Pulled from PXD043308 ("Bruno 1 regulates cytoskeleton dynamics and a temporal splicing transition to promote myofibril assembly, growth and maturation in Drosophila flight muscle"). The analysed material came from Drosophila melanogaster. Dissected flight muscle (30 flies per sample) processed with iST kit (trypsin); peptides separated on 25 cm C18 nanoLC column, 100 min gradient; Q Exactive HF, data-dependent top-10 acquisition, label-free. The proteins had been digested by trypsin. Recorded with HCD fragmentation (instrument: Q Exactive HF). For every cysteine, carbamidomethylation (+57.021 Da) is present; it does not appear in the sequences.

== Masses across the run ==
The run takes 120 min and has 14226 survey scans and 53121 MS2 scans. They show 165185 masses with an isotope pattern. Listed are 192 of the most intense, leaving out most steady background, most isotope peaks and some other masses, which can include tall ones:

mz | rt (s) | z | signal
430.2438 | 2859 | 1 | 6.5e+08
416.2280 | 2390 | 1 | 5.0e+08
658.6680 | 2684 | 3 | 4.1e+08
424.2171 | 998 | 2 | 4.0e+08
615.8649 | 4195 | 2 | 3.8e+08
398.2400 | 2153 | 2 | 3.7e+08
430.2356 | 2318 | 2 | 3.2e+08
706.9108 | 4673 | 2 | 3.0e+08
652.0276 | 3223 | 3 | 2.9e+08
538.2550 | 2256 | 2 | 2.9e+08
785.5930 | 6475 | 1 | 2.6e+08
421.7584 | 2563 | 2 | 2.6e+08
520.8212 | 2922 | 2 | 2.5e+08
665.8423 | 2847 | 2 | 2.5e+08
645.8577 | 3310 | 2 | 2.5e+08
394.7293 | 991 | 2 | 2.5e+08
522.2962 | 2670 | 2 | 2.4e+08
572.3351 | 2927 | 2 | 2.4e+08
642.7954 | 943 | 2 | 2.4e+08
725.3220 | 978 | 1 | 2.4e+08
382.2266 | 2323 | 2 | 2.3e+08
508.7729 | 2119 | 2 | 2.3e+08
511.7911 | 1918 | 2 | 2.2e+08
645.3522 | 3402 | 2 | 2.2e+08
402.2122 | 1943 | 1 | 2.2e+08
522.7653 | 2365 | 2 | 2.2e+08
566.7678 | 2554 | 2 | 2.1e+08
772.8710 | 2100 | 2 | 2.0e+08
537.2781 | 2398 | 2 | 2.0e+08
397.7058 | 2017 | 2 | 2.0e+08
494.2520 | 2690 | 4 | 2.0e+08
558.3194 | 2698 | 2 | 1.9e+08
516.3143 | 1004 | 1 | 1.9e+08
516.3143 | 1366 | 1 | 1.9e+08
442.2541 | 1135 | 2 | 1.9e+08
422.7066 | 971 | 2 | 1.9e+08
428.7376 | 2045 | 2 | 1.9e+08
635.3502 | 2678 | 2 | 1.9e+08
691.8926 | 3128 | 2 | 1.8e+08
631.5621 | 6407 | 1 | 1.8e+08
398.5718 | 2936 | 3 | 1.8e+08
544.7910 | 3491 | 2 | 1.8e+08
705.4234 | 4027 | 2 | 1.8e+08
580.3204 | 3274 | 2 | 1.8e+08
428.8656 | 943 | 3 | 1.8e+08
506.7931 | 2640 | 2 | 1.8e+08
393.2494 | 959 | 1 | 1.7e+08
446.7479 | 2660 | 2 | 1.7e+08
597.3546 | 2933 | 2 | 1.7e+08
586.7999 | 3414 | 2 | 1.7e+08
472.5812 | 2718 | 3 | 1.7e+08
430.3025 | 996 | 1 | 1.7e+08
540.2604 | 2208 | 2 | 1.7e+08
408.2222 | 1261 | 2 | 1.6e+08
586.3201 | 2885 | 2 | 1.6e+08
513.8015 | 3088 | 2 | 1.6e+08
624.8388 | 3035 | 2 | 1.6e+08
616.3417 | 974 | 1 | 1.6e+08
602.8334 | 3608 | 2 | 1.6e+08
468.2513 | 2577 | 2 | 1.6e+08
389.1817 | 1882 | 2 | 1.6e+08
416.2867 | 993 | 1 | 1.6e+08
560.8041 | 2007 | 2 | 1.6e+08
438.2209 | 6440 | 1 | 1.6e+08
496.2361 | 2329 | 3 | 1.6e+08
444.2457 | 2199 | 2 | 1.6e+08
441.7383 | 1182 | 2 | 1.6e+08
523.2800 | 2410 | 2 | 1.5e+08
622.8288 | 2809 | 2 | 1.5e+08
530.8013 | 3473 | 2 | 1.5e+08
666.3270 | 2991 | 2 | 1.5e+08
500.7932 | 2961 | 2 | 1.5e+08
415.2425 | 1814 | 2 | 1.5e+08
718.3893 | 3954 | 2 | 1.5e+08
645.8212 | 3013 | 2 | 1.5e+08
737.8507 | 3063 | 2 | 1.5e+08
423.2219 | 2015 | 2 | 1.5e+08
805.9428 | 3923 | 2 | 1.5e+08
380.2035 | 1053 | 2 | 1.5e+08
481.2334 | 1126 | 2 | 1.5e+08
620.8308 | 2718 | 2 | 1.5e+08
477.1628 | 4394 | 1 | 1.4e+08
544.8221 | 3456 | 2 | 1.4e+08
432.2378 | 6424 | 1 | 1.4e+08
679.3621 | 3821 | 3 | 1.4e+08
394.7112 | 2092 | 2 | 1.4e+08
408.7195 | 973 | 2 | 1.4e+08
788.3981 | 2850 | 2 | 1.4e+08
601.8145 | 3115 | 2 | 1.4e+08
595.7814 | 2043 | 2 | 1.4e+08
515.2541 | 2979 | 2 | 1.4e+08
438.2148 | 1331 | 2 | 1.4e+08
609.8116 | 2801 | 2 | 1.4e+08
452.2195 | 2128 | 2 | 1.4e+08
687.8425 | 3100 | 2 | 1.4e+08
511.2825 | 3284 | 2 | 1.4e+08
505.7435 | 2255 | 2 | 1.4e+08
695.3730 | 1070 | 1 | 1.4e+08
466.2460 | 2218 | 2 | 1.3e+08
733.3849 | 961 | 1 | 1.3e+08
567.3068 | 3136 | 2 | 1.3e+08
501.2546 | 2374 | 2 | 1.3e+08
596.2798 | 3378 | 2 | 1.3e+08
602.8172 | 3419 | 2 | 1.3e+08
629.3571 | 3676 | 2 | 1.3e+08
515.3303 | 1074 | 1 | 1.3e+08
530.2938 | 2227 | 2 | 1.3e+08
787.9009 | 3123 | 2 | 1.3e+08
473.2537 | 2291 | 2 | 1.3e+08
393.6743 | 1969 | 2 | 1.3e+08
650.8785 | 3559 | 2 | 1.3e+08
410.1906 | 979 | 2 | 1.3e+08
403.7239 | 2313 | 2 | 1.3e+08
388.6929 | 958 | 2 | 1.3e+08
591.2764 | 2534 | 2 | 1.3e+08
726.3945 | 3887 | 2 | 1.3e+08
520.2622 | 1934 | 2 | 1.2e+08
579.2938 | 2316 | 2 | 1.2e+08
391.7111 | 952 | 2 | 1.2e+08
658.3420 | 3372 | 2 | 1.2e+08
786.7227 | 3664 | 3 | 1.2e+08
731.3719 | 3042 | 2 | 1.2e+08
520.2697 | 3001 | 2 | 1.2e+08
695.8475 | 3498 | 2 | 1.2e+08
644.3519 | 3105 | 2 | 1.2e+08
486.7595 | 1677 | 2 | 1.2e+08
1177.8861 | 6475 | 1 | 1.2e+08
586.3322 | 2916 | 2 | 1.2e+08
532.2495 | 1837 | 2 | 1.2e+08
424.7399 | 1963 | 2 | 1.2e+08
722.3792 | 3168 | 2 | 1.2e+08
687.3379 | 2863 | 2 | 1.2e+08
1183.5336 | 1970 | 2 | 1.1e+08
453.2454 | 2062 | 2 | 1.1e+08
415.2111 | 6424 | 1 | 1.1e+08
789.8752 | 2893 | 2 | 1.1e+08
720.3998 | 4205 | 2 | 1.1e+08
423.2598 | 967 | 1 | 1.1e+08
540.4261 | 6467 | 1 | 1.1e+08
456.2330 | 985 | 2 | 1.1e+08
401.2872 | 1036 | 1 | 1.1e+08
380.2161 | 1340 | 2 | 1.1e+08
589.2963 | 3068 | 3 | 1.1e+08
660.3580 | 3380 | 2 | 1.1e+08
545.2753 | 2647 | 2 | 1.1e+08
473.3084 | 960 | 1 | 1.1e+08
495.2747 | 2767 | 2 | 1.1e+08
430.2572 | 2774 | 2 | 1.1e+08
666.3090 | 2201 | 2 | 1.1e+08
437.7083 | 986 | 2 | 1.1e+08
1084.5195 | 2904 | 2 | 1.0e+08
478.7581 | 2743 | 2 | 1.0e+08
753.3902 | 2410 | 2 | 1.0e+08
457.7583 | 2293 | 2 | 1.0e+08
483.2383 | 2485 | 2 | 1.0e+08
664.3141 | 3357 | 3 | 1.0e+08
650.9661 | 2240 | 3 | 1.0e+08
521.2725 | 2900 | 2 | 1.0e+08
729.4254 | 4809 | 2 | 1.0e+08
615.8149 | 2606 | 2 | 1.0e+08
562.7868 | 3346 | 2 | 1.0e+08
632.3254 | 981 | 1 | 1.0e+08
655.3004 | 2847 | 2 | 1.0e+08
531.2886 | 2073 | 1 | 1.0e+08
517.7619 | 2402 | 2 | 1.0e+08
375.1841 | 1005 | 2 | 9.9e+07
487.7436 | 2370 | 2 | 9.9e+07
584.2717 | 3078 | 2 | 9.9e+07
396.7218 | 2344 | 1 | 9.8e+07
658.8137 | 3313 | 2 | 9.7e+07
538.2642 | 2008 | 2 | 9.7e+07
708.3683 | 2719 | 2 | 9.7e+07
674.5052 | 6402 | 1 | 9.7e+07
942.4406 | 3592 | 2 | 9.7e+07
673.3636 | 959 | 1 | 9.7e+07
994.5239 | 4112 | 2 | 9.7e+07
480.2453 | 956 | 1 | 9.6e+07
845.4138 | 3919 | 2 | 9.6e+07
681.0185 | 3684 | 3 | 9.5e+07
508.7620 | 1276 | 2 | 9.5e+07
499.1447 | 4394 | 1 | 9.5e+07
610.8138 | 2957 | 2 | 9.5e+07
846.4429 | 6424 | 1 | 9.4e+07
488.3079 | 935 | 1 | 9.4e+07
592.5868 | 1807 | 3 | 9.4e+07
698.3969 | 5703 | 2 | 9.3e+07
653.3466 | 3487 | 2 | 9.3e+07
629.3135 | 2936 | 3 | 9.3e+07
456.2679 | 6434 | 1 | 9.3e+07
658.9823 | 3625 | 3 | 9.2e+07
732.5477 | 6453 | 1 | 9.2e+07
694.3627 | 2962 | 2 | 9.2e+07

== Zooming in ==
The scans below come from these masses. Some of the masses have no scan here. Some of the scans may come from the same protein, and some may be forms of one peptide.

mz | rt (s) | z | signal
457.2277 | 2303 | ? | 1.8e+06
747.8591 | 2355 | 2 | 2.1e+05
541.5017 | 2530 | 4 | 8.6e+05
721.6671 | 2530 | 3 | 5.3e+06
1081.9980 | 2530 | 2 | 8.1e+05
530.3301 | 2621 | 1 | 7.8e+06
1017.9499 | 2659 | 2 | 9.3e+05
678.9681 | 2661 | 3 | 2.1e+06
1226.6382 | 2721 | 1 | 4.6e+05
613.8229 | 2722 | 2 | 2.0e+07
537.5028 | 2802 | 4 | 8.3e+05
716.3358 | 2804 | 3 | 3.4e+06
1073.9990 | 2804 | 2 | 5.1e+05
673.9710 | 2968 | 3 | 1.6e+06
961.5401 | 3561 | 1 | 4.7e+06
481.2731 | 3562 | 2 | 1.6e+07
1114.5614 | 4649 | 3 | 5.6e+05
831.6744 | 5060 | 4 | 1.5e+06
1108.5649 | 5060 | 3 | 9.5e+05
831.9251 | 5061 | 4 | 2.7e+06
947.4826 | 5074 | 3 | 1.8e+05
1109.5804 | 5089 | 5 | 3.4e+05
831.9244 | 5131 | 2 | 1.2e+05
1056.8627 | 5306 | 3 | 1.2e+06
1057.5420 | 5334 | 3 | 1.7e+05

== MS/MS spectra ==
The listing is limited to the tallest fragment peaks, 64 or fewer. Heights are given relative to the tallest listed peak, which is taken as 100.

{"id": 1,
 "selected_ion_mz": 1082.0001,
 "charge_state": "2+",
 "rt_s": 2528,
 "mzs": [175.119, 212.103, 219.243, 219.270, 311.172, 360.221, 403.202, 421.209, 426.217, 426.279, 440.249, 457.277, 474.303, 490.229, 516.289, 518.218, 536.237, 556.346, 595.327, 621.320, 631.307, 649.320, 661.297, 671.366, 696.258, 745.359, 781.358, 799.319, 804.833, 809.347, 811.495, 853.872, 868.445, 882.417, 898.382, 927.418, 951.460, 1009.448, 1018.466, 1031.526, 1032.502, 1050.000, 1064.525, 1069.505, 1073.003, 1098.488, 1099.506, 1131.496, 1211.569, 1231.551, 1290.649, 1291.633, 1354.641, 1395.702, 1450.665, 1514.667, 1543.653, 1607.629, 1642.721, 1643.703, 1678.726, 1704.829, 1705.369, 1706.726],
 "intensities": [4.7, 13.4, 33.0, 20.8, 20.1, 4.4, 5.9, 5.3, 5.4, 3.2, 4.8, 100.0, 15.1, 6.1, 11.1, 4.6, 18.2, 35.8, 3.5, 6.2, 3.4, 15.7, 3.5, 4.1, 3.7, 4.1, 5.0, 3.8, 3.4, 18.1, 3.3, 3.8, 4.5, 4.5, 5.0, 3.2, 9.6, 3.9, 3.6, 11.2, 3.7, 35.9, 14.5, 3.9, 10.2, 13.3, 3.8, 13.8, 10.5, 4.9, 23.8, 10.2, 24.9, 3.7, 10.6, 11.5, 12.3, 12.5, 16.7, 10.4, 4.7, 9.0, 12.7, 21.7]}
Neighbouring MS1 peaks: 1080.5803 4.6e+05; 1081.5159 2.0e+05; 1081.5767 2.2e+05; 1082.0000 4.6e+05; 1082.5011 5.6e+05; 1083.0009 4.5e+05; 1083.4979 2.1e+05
Identified fragments:
y4	457.277
p-CH4SO(2+)	1050.000
y5	556.346
y12	1354.641
y12-CH4SO	1290.649
b14	1706.726
internal VPN	311.172
b4	536.237
b6	809.347
b14-CH4SO	1642.721
b5	649.320
internal PN	212.103
b13	1607.629
b13-CH4SO	1543.653
y13	1514.667
p-H2O(2+)	1073.003
a5	621.320
b3-H2O	403.202
b3	421.209
a6	781.358
b10	1231.551
y4-NH3	440.249
a14	1678.726
b4-H2O	518.218
y3	360.221
y6	671.366
y17-NH3(2+)	1009.448
y9	1069.505
b14(2+)	853.872
b5-H2O	631.307
y16-H2O(2+)	927.418
Shortlist:
- KYEDICPSTHNM(ox)DVPNVK (confidence 99%)

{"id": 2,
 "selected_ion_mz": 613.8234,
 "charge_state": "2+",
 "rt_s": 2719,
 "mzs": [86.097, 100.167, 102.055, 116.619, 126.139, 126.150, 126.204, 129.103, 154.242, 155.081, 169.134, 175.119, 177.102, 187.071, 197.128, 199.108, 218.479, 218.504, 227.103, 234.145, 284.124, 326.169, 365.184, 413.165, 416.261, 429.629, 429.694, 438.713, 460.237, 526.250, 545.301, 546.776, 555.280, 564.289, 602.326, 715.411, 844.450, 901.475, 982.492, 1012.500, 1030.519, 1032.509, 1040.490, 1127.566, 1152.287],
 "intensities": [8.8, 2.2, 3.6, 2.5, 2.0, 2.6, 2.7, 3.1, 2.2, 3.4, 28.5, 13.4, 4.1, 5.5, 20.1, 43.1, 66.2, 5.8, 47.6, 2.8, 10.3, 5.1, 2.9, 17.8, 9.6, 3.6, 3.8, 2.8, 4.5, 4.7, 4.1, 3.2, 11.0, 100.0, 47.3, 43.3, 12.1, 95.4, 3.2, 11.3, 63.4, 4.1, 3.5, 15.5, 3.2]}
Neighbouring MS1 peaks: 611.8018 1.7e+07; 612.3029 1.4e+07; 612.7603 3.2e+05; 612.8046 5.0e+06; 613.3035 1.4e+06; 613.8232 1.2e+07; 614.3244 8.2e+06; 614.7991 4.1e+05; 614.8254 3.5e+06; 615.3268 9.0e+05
Identified fragments:
y10(2+)	564.289
y8	901.475
y9	1030.519
internal PE	227.103
y5	602.326
y6	715.411
internal PE-CO	199.108
a2	169.134
b2	197.128
internal PEGE	413.165
y10	1127.566
y1	175.119
y7	844.450
y9-H2O	1012.500
y10-H2O(2+)	555.280
internal PEG	284.124
y3	416.261
immonium L/I	86.097
internal EG	187.071
b3	326.169
internal PEGEL	526.250
y4	545.301
immonium E	102.055
b4-H2O	365.184
Shortlist:
- VPEGELGEQLR (confidence 99%)

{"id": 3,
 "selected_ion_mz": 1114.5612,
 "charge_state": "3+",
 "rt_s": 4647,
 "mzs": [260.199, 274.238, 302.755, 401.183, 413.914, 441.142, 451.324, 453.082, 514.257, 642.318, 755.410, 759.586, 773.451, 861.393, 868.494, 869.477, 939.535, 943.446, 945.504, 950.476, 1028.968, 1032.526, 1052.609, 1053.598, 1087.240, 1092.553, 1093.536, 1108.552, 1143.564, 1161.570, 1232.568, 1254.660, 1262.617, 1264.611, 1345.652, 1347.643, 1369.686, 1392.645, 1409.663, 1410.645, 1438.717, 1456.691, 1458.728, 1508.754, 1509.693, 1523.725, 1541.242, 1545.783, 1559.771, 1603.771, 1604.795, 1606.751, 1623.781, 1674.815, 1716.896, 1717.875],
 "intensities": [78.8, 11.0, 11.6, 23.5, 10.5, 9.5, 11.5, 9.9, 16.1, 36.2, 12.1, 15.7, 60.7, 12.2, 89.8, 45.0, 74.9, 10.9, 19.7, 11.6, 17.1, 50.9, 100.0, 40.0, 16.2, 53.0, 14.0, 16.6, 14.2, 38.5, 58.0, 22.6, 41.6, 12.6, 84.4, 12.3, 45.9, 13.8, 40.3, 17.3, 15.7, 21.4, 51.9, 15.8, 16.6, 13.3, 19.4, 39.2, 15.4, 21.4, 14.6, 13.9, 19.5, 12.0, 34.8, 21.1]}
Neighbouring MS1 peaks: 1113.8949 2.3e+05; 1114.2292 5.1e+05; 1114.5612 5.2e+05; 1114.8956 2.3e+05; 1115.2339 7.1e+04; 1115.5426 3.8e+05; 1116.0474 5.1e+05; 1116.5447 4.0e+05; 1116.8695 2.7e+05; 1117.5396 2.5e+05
Identified fragments:
b9	1052.609
b7	868.494
y12-CH4SO	1345.652
y2	260.199
b8	939.535
y6	773.451
p-CH4SO(3+)	1092.553
y9	1032.526
b12	1369.686
y11	1262.617
y12	1409.663
y10	1161.570
b5	642.318
b15	1716.896
b3	401.183
b11	1254.660
b14	1603.771
y8	945.504
y14	1623.781
b4	514.257
b13-H2O	1438.717
y10-H2O	1143.564
y14-NH3	1606.751
y12-NH3	1392.645
b6	755.410
Shortlist:
- REDLQLIAISDDSFLTLM(ox)TESGDLREDLK as its M+2 isotope (confidence 99%)

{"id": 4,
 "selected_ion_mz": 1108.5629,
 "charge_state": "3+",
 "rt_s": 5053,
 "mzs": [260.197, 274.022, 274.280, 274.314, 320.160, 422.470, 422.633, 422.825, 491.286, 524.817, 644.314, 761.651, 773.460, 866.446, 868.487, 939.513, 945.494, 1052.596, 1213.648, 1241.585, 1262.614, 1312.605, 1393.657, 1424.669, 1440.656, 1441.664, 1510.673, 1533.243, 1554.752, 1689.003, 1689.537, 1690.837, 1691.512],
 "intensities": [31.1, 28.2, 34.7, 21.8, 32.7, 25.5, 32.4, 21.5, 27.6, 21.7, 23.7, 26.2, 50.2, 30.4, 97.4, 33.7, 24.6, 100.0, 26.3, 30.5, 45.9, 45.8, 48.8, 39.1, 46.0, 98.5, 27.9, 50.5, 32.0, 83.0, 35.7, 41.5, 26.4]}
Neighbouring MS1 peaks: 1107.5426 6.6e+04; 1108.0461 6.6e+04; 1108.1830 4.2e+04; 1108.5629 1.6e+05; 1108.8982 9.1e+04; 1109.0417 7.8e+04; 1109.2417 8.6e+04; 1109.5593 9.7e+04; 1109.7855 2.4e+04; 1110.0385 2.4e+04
Identified fragments:
b9	1052.596
b7	868.487
y6	773.460
y12	1393.657
y11	1262.614
b8	939.513
y2	260.197
y8	945.494
Shortlist:
- REDLQLIAISDDSFLTLMTESGDLREDLK (confidence 90%)

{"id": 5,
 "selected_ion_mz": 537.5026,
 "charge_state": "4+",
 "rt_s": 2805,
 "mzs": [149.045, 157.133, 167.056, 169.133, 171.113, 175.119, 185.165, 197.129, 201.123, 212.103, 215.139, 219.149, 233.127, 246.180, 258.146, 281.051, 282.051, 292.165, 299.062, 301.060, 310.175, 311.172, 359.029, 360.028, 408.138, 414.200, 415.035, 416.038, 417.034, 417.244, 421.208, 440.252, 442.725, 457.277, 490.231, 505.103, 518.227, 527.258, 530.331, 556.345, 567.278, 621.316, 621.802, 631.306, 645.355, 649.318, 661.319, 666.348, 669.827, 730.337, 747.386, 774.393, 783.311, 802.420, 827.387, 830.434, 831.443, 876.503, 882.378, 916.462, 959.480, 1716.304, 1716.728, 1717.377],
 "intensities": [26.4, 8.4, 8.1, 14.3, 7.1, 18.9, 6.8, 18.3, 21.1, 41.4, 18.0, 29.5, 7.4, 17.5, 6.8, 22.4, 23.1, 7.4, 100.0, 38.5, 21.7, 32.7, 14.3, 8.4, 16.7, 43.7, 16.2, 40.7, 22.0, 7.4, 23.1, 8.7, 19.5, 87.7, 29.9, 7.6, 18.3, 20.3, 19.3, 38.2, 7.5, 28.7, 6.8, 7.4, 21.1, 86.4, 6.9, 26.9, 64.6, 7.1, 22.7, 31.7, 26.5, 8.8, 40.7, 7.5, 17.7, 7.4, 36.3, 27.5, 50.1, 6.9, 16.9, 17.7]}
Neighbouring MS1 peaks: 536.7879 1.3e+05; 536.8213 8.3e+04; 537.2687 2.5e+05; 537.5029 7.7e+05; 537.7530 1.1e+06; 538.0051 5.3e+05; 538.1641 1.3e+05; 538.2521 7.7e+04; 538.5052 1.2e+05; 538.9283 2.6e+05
Compared with scan 1, this peptide measures about 16.00 Da lighter. The peaks in common include scan 1's b3, b5, y4 and y5.
Identified fragments:
y4	457.277
b5	649.318
y12(2+)	669.827
y5	556.345
internal VPN	311.172
y8	916.462
b3	421.208
y9(2+)	527.258
b4-H2O	518.227
y2	246.180
internal YED	408.138
y7	802.420
y4-NH3	440.252
b2	292.165
b5-H2O	631.306
y12-NH3(2+)	661.319
Shortlist:
- KYEDICPSTHNMDVPNVK (confidence 99%)

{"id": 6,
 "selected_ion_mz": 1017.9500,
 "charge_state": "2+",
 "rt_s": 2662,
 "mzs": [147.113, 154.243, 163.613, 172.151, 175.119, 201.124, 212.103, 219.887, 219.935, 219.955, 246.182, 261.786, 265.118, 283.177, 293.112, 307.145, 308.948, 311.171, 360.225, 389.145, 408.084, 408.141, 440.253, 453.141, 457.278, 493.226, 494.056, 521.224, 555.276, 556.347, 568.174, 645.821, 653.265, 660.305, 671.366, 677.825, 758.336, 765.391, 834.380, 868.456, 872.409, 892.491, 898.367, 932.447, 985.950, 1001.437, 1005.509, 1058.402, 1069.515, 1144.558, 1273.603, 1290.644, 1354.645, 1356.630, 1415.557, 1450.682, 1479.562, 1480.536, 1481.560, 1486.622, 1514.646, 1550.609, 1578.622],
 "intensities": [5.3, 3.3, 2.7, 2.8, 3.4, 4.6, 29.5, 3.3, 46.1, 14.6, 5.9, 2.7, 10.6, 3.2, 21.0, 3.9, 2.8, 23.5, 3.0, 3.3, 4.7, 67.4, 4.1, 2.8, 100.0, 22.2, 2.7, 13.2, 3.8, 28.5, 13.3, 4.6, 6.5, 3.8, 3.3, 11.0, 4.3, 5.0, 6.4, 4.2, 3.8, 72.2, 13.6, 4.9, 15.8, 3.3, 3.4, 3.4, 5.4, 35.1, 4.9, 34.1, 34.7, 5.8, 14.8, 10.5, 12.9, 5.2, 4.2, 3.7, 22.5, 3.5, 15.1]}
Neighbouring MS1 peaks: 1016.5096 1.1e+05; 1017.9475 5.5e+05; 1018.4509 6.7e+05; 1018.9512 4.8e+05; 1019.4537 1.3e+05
Against scan 1, this peptide measures about 128.10 Da lighter. Recurring here: scan 1's y3, y4, y5, y6, y9 and y12. Shifted by that mass: that scan's b3 to 293.112 (b2 here), b4 to 408.141 (b3 here), b5 to 521.224 (b4 here), b14 to 1578.622 (b13 here).
Identified fragments:
y4	457.278
b3	408.141
y12	1354.645
y12-CH4SO	1290.644
internal PN	212.103
y5	556.347
internal VPN	311.171
a4	493.226
b2	293.112
p-CH4SO(2+)	985.950
b13	1578.622
b12-CH4SO	1415.557
b4	521.224
b12	1479.562
y12(2+)	677.825
a2	265.118
y13-CH4SO	1450.682
y2	246.182
y9	1069.515
y1	147.113
y8	932.447
y8-CH4SO	868.456
y4-NH3	440.253
y9-CH4SO	1005.509
y6	671.366
y3	360.225
Shortlist:
- YEDICPSTHNM(ox)DVPNVK (confidence 99%)

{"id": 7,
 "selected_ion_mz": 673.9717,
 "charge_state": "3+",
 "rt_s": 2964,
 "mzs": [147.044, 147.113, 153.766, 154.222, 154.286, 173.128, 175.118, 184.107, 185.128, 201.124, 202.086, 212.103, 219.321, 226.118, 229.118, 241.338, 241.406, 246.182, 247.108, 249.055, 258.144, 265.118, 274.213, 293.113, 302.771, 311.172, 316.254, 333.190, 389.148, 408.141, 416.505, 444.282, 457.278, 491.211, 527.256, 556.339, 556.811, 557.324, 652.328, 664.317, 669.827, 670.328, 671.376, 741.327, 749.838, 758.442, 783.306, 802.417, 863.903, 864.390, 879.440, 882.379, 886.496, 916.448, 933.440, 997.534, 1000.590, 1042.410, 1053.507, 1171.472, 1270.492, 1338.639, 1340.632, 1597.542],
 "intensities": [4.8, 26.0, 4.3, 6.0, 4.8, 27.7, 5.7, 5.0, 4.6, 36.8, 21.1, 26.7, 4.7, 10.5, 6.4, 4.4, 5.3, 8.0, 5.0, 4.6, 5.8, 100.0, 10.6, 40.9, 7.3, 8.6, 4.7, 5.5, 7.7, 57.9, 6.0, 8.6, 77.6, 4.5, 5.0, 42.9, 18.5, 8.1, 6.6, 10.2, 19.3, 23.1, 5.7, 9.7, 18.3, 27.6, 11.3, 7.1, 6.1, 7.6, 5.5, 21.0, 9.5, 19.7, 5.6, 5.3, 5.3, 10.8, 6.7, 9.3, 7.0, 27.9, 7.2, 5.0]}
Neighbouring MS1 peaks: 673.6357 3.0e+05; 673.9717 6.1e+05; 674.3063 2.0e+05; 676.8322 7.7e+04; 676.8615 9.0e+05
Identified fragments:
a2	265.118
y4	457.278
b3	408.141
y5	556.339
b2	293.113
internal DI-CO	201.124
y12	1338.639
internal PN	212.103
y1	147.113
y12(2+) iso1	670.328
y8	916.448
y12(2+)	669.827
y13(2+)	749.838
y13-NH3(2+)	741.327
internal VPN	311.172
y2	246.182
internal DIC	389.148
y7	802.417
y9	1053.507
internal DI	229.118
y15(2+)	863.903
y6	671.376
y9(2+)	527.256
internal PN-CO	184.107
Shortlist:
- YEDICPSTHNMDVPNVK as its M+1 isotope (confidence 99%)

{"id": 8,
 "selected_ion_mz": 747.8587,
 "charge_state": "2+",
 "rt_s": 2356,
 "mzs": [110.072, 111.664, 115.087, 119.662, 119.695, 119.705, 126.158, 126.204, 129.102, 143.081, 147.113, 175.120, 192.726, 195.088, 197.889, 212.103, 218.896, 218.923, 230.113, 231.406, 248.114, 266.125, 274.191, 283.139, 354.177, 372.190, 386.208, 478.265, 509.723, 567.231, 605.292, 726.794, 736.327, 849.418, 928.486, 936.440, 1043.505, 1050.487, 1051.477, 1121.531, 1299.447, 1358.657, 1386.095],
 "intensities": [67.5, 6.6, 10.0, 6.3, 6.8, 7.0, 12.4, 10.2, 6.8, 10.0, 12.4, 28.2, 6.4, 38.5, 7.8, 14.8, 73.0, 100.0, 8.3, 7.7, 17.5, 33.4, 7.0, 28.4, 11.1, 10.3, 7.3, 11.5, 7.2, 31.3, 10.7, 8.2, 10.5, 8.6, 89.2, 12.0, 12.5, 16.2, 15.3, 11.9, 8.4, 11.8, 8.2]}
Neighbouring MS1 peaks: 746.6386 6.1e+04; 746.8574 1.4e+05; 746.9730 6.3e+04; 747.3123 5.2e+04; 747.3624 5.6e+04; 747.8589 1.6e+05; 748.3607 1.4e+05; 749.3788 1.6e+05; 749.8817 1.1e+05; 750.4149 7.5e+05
Identified fragments:
y9	928.486
immonium H	110.072
b2	195.088
b3	266.125
b5	567.231
y1	175.120
b3-H2O	248.114
y10	1043.505
Shortlist:
- HGAWDPTANTTPAR (confidence 90%)

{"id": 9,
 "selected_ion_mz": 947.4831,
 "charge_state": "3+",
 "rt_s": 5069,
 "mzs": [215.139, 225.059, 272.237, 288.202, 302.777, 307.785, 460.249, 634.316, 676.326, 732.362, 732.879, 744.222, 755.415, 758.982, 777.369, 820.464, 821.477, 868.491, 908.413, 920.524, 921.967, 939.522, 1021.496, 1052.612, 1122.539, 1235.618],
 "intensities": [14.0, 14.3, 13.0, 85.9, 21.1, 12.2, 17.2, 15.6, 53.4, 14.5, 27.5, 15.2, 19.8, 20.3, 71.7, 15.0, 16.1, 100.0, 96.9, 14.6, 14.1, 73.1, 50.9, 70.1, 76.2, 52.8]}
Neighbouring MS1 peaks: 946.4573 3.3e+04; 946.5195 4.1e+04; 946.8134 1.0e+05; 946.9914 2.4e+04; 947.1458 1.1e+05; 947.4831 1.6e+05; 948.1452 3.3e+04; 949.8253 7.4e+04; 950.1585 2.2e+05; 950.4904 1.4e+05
Identified fragments:
b7	868.491
y8	908.413
y2	288.202
y10	1122.539
b8	939.522
y7	777.369
b9	1052.612
y6	676.326
y11	1235.618
y9	1021.496
b6	755.415
y4	460.249
internal LT	215.139
Shortlist:
- REDLQLIAISDDSFLTLMTESGDLR as its M+2 isotope (confidence 99%)

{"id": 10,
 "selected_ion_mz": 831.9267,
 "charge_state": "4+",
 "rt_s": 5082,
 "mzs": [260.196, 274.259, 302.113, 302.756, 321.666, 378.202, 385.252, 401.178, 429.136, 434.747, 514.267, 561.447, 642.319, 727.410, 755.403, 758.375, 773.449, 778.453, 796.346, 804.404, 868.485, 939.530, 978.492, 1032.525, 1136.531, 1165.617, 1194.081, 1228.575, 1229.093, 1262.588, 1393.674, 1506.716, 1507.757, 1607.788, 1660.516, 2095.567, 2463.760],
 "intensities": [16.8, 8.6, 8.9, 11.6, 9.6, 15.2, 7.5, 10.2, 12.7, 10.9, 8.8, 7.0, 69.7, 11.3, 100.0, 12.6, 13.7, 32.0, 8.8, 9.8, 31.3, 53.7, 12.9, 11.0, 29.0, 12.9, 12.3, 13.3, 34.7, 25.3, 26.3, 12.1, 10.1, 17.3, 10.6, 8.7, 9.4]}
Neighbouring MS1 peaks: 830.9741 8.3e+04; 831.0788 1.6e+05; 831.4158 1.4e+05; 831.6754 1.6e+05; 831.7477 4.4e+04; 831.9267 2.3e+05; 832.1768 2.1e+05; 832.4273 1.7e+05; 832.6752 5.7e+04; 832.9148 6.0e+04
Identified fragments:
b6	755.403
b5	642.319
b8	939.530
b7	868.485
y20(2+)	1136.531
y12	1393.674
y14	1607.788
y2	260.196
b6(2+)	378.202
y6	773.449
y22(2+)	1228.575
a6	727.410
y9	1032.525
b7(2+)	434.747
b3	401.178
y14(2+)	804.404
b5(2+)	321.666
b4	514.267
Shortlist:
- REDLQLIAISDDSFLTLMTESGDLREDLK as its M+1 isotope (confidence 90%)

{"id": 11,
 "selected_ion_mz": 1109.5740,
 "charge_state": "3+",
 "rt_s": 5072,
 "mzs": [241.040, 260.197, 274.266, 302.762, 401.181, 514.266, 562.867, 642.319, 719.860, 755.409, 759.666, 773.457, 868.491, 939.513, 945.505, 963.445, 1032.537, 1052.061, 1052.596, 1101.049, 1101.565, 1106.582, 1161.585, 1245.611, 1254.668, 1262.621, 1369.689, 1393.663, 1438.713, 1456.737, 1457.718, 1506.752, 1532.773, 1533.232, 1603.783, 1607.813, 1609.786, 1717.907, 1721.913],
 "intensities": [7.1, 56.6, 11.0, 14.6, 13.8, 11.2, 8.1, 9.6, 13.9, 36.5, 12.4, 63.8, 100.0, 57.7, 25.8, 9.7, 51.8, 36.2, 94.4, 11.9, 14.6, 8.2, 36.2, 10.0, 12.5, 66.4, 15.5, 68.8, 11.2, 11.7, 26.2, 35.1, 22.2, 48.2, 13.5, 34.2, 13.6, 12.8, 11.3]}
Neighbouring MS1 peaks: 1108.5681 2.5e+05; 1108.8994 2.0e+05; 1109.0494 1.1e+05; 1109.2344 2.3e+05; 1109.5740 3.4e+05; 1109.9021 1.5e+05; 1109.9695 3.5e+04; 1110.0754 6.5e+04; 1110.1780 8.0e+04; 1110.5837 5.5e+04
Identified fragments:
b7	868.491
b9	1052.596
y12	1393.663
y11	1262.621
y6	773.457
b8	939.513
y2	260.197
y9	1032.537
b6	755.409
y10	1161.585
y13	1506.752
y14	1607.813
y8	945.505
b27(2+)	1532.773
b12	1369.689
b13-H2O(2+)	719.860
b3	401.181
b14	1603.783
b11	1254.668
b13	1456.737
b4	514.266
b13-H2O	1438.713
y11-NH3	1245.611
b5	642.319
Shortlist:
- REDLQLIAISDDSFLTLMTESGDLREDLK as its M+3 isotope (confidence 90%)

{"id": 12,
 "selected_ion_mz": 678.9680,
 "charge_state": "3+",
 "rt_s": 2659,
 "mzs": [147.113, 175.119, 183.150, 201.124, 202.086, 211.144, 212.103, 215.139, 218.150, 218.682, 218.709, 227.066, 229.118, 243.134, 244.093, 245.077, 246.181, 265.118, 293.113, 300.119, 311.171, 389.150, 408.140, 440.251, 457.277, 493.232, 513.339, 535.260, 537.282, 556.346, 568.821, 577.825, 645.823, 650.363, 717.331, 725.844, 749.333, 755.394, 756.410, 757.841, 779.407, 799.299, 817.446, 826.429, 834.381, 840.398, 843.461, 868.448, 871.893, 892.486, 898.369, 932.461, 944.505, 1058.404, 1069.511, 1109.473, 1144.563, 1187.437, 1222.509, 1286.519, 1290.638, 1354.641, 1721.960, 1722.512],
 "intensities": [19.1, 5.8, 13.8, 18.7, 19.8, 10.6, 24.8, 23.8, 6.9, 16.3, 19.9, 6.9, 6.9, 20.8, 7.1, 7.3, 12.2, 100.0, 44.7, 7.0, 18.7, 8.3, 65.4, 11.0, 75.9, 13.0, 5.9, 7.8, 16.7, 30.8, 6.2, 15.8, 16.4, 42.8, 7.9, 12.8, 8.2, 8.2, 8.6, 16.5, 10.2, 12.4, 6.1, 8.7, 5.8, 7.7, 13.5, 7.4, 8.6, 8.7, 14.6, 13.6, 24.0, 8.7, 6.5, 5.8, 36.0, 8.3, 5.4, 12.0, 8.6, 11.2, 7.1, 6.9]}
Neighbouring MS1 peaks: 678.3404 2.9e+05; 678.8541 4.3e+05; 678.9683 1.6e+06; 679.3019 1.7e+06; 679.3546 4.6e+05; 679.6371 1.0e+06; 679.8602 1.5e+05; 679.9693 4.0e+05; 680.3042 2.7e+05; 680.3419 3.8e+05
Same neutral mass as scan 6, at another charge and at about the same time. The peaks in common include that scan's b3, y1, y2, y4, y5, y8, y9 and y12.
Identified fragments:
a2	265.118
y4	457.277
b3	408.140
b2	293.113
y5	556.346
internal PN	212.103
y1	147.113
internal DI-CO	201.124
internal VPN	311.171
y13(2+)	757.841
y8	932.461
y13-CH4SO(2+)	725.844
y2	246.181
y12	1354.641
y4-NH3	440.251
y12-CH4SO	1290.638
y15(2+)	871.893
internal DIC	389.150
y13-NH3(2+)	749.333
y9(2+)	535.260
y8-CH4SO	868.448
internal ED	245.077
internal DI	229.118
internal ED-H2O	227.066
y9	1069.511
Shortlist:
- YEDICPSTHNM(ox)DVPNVK (confidence 99%)
Likely co-fragmented peptide: SDPLTSDQPVVAK (2+, m/z 678.86): y2 218.150, b3 300.119, y5 513.339, y8 843.461, y9 944.505

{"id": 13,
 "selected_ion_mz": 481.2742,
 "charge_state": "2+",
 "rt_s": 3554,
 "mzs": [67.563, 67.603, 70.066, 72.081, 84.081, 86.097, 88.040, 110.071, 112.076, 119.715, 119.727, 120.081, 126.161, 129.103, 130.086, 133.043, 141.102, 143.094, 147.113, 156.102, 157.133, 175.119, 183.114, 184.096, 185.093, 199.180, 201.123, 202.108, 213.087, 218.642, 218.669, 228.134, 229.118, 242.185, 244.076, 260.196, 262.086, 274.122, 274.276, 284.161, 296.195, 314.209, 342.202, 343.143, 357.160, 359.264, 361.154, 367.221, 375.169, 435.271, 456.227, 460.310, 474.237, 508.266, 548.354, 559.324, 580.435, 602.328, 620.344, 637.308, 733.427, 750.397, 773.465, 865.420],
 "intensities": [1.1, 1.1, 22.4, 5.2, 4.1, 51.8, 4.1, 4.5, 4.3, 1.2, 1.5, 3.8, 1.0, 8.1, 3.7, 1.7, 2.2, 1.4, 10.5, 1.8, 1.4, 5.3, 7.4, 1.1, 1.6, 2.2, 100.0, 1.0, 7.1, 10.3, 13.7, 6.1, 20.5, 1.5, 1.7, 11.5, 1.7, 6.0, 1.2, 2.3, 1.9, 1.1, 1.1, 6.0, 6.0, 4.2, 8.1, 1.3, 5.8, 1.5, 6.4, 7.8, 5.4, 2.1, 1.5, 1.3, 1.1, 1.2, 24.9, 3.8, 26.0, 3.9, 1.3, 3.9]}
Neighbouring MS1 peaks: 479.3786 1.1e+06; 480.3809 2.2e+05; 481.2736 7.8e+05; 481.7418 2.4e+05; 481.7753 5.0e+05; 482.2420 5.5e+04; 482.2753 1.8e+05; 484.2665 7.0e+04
Identified fragments:
a2	201.123
immonium L/I	86.097
y6	733.427
y5	620.344
b2	229.118
y2	260.196
y1	147.113
y1-H2O	129.103
internal CTV	361.154
y4	460.310
internal CTV-H2O	343.143
internal LC	274.122
internal LCT-H2O	357.160
internal LCT	375.169
internal LCTV	474.237
immonium V	72.081
y3	359.264
a1	88.040
immonium K-NH3	84.081
y1-NH3	130.086
immonium C(cam)	133.043
internal CT-H2O	244.076
internal CT	262.086
y2-H2O	242.185
y6(2+)	367.221
y5-H2O	602.328
a3	314.209
b3	342.202
Shortlist:
- DLLCTVLK (confidence 99%)

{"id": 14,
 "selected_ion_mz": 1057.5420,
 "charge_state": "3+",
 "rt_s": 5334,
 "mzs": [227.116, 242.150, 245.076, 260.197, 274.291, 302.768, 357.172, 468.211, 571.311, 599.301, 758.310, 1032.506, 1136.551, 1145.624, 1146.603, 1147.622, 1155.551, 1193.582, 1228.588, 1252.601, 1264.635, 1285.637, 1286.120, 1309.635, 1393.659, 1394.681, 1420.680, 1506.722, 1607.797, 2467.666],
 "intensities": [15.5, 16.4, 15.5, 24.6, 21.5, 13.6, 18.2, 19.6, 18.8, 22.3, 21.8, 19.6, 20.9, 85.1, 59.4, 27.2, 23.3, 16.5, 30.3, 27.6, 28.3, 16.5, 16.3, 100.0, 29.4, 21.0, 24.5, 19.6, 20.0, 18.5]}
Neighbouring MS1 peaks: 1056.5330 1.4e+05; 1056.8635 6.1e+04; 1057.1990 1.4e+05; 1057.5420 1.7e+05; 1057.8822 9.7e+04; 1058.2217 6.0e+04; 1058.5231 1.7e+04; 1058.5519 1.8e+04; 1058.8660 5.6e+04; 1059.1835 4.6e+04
Identified fragments:
y22(2+)	1228.588
y12	1393.659
y2	260.197
b5	599.301
y20(2+)	1136.551
y14	1607.797
b4-H2O	468.211
y13	1506.722
a5	571.311
b2	245.076
Shortlist:
- EDLQLIAISDDSFLTLMTESGDLREDLK as its M+3 isotope (confidence 90%)

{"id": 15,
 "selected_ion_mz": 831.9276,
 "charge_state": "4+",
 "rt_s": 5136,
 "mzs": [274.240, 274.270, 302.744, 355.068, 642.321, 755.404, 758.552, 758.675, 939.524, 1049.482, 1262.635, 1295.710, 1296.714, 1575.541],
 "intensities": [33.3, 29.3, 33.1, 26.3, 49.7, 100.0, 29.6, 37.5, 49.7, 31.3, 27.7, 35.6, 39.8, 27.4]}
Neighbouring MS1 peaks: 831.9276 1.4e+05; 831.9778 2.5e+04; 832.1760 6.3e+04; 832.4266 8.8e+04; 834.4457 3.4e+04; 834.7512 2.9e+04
Identified fragments:
b6	755.404
b5	642.321
b8	939.524
y11	1262.635
Shortlist:
- REDLQLIAISDDSFLTLMTESGDLREDLK as its M+1 isotope (confidence 60%)

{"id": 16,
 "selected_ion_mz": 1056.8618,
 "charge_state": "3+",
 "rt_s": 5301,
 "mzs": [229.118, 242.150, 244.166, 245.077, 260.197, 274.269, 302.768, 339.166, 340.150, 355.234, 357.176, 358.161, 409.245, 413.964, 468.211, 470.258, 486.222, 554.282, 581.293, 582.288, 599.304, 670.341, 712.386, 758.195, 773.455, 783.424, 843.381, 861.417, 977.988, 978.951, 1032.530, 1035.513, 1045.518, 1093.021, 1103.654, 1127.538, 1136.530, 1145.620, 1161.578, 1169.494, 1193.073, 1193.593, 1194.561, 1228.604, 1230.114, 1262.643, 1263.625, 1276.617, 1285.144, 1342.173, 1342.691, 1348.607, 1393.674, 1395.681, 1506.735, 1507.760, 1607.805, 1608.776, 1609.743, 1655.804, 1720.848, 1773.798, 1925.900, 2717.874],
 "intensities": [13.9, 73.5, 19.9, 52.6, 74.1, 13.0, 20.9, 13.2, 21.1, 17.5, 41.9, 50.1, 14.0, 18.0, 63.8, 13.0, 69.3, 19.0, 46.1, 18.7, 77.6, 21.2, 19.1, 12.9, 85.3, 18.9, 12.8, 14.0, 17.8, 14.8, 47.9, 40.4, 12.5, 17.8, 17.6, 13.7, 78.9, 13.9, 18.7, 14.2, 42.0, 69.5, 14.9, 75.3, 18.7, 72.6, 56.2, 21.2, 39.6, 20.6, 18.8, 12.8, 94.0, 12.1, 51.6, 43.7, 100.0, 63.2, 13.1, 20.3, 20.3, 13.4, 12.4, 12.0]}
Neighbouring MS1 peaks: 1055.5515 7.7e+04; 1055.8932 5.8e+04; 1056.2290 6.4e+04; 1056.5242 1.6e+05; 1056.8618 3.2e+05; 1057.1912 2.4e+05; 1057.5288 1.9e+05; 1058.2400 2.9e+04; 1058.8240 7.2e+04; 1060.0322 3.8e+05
Identified fragments:
y14	1607.805
y12	1393.674
y6	773.455
y20(2+)	1136.530
b5	599.304
y22(2+)	1228.604
y2	260.197
internal LQ	242.150
y11	1262.643
b4	486.222
b4-H2O	468.211
b2	245.077
y13	1506.735
b3	358.161
y9	1032.530
y10(2+)	581.293
y21(2+)	1193.073
internal DLQ	357.176
y18(2+)	1035.513
y23(2+)	1285.144
y23-NH3(2+)	1276.617
b3-H2O	340.150
y15	1720.848
b6	712.386
b7	783.424
b5-NH3	582.288
y10	1161.578
y19(2+)	1093.021
y17(2+)	977.988
internal LQL	355.234
internal DL	229.118
y20-H2O(2+)	1127.538
internal DLQL	470.258
Shortlist:
- EDLQLIAISDDSFLTLMTESGDLREDLK as its M+1 isotope (confidence 99%)

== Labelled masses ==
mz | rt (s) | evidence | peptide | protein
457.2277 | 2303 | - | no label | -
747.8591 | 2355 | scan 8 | HGAWDPTANTTPAR | Spt5
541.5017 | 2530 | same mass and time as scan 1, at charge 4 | KYEDICPSTHNM(ox)DVPNVK | eEF5
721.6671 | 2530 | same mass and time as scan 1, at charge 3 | KYEDICPSTHNM(ox)DVPNVK | eEF5
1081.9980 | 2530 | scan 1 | KYEDICPSTHNM(ox)DVPNVK | eEF5
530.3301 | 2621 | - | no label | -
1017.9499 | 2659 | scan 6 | YEDICPSTHNM(ox)DVPNVK | eEF5
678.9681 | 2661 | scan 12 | YEDICPSTHNM(ox)DVPNVK | eEF5
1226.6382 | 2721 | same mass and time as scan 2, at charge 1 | VPEGELGEQLR | eEF5
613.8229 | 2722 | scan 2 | VPEGELGEQLR | eEF5
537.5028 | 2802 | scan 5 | KYEDICPSTHNMDVPNVK | eEF5
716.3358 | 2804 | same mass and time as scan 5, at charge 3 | KYEDICPSTHNMDVPNVK | eEF5
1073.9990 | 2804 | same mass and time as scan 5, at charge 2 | KYEDICPSTHNMDVPNVK | eEF5
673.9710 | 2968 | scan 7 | YEDICPSTHNMDVPNVK as its M+1 isotope | eEF5
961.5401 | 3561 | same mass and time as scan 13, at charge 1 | DLLCTVLK | eEF5
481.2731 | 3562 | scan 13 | DLLCTVLK | eEF5
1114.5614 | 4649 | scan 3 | REDLQLIAISDDSFLTLM(ox)TESGDLREDLK as its M+2 isotope | eEF5
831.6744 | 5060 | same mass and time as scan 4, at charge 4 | REDLQLIAISDDSFLTLMTESGDLREDLK | eEF5
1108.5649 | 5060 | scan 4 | REDLQLIAISDDSFLTLMTESGDLREDLK | eEF5
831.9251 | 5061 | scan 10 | REDLQLIAISDDSFLTLMTESGDLREDLK as its M+1 isotope | eEF5
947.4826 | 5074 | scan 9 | REDLQLIAISDDSFLTLMTESGDLR as its M+2 isotope | eEF5
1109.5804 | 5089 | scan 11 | REDLQLIAISDDSFLTLMTESGDLREDLK as its M+3 isotope | eEF5
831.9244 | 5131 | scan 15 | REDLQLIAISDDSFLTLMTESGDLREDLK as its M+1 isotope (uncertain) | eEF5, if the peptide is right
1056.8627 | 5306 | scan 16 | EDLQLIAISDDSFLTLMTESGDLREDLK as its M+1 isotope | eEF5
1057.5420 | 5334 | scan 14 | EDLQLIAISDDSFLTLMTESGDLREDLK as its M+3 isotope | eEF5

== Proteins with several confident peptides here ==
- Scans 1, 2, 3, 4, 5, 6, 7, 9, 10, 11, 12, 13, 14 and 16: 7 peptides of Eukaryotic translation initiation factor 5A (eEF5, Q9GU68). These scans cover residues 69-126 and 134-141 of its 159 residues. Scan 15 may belong here too.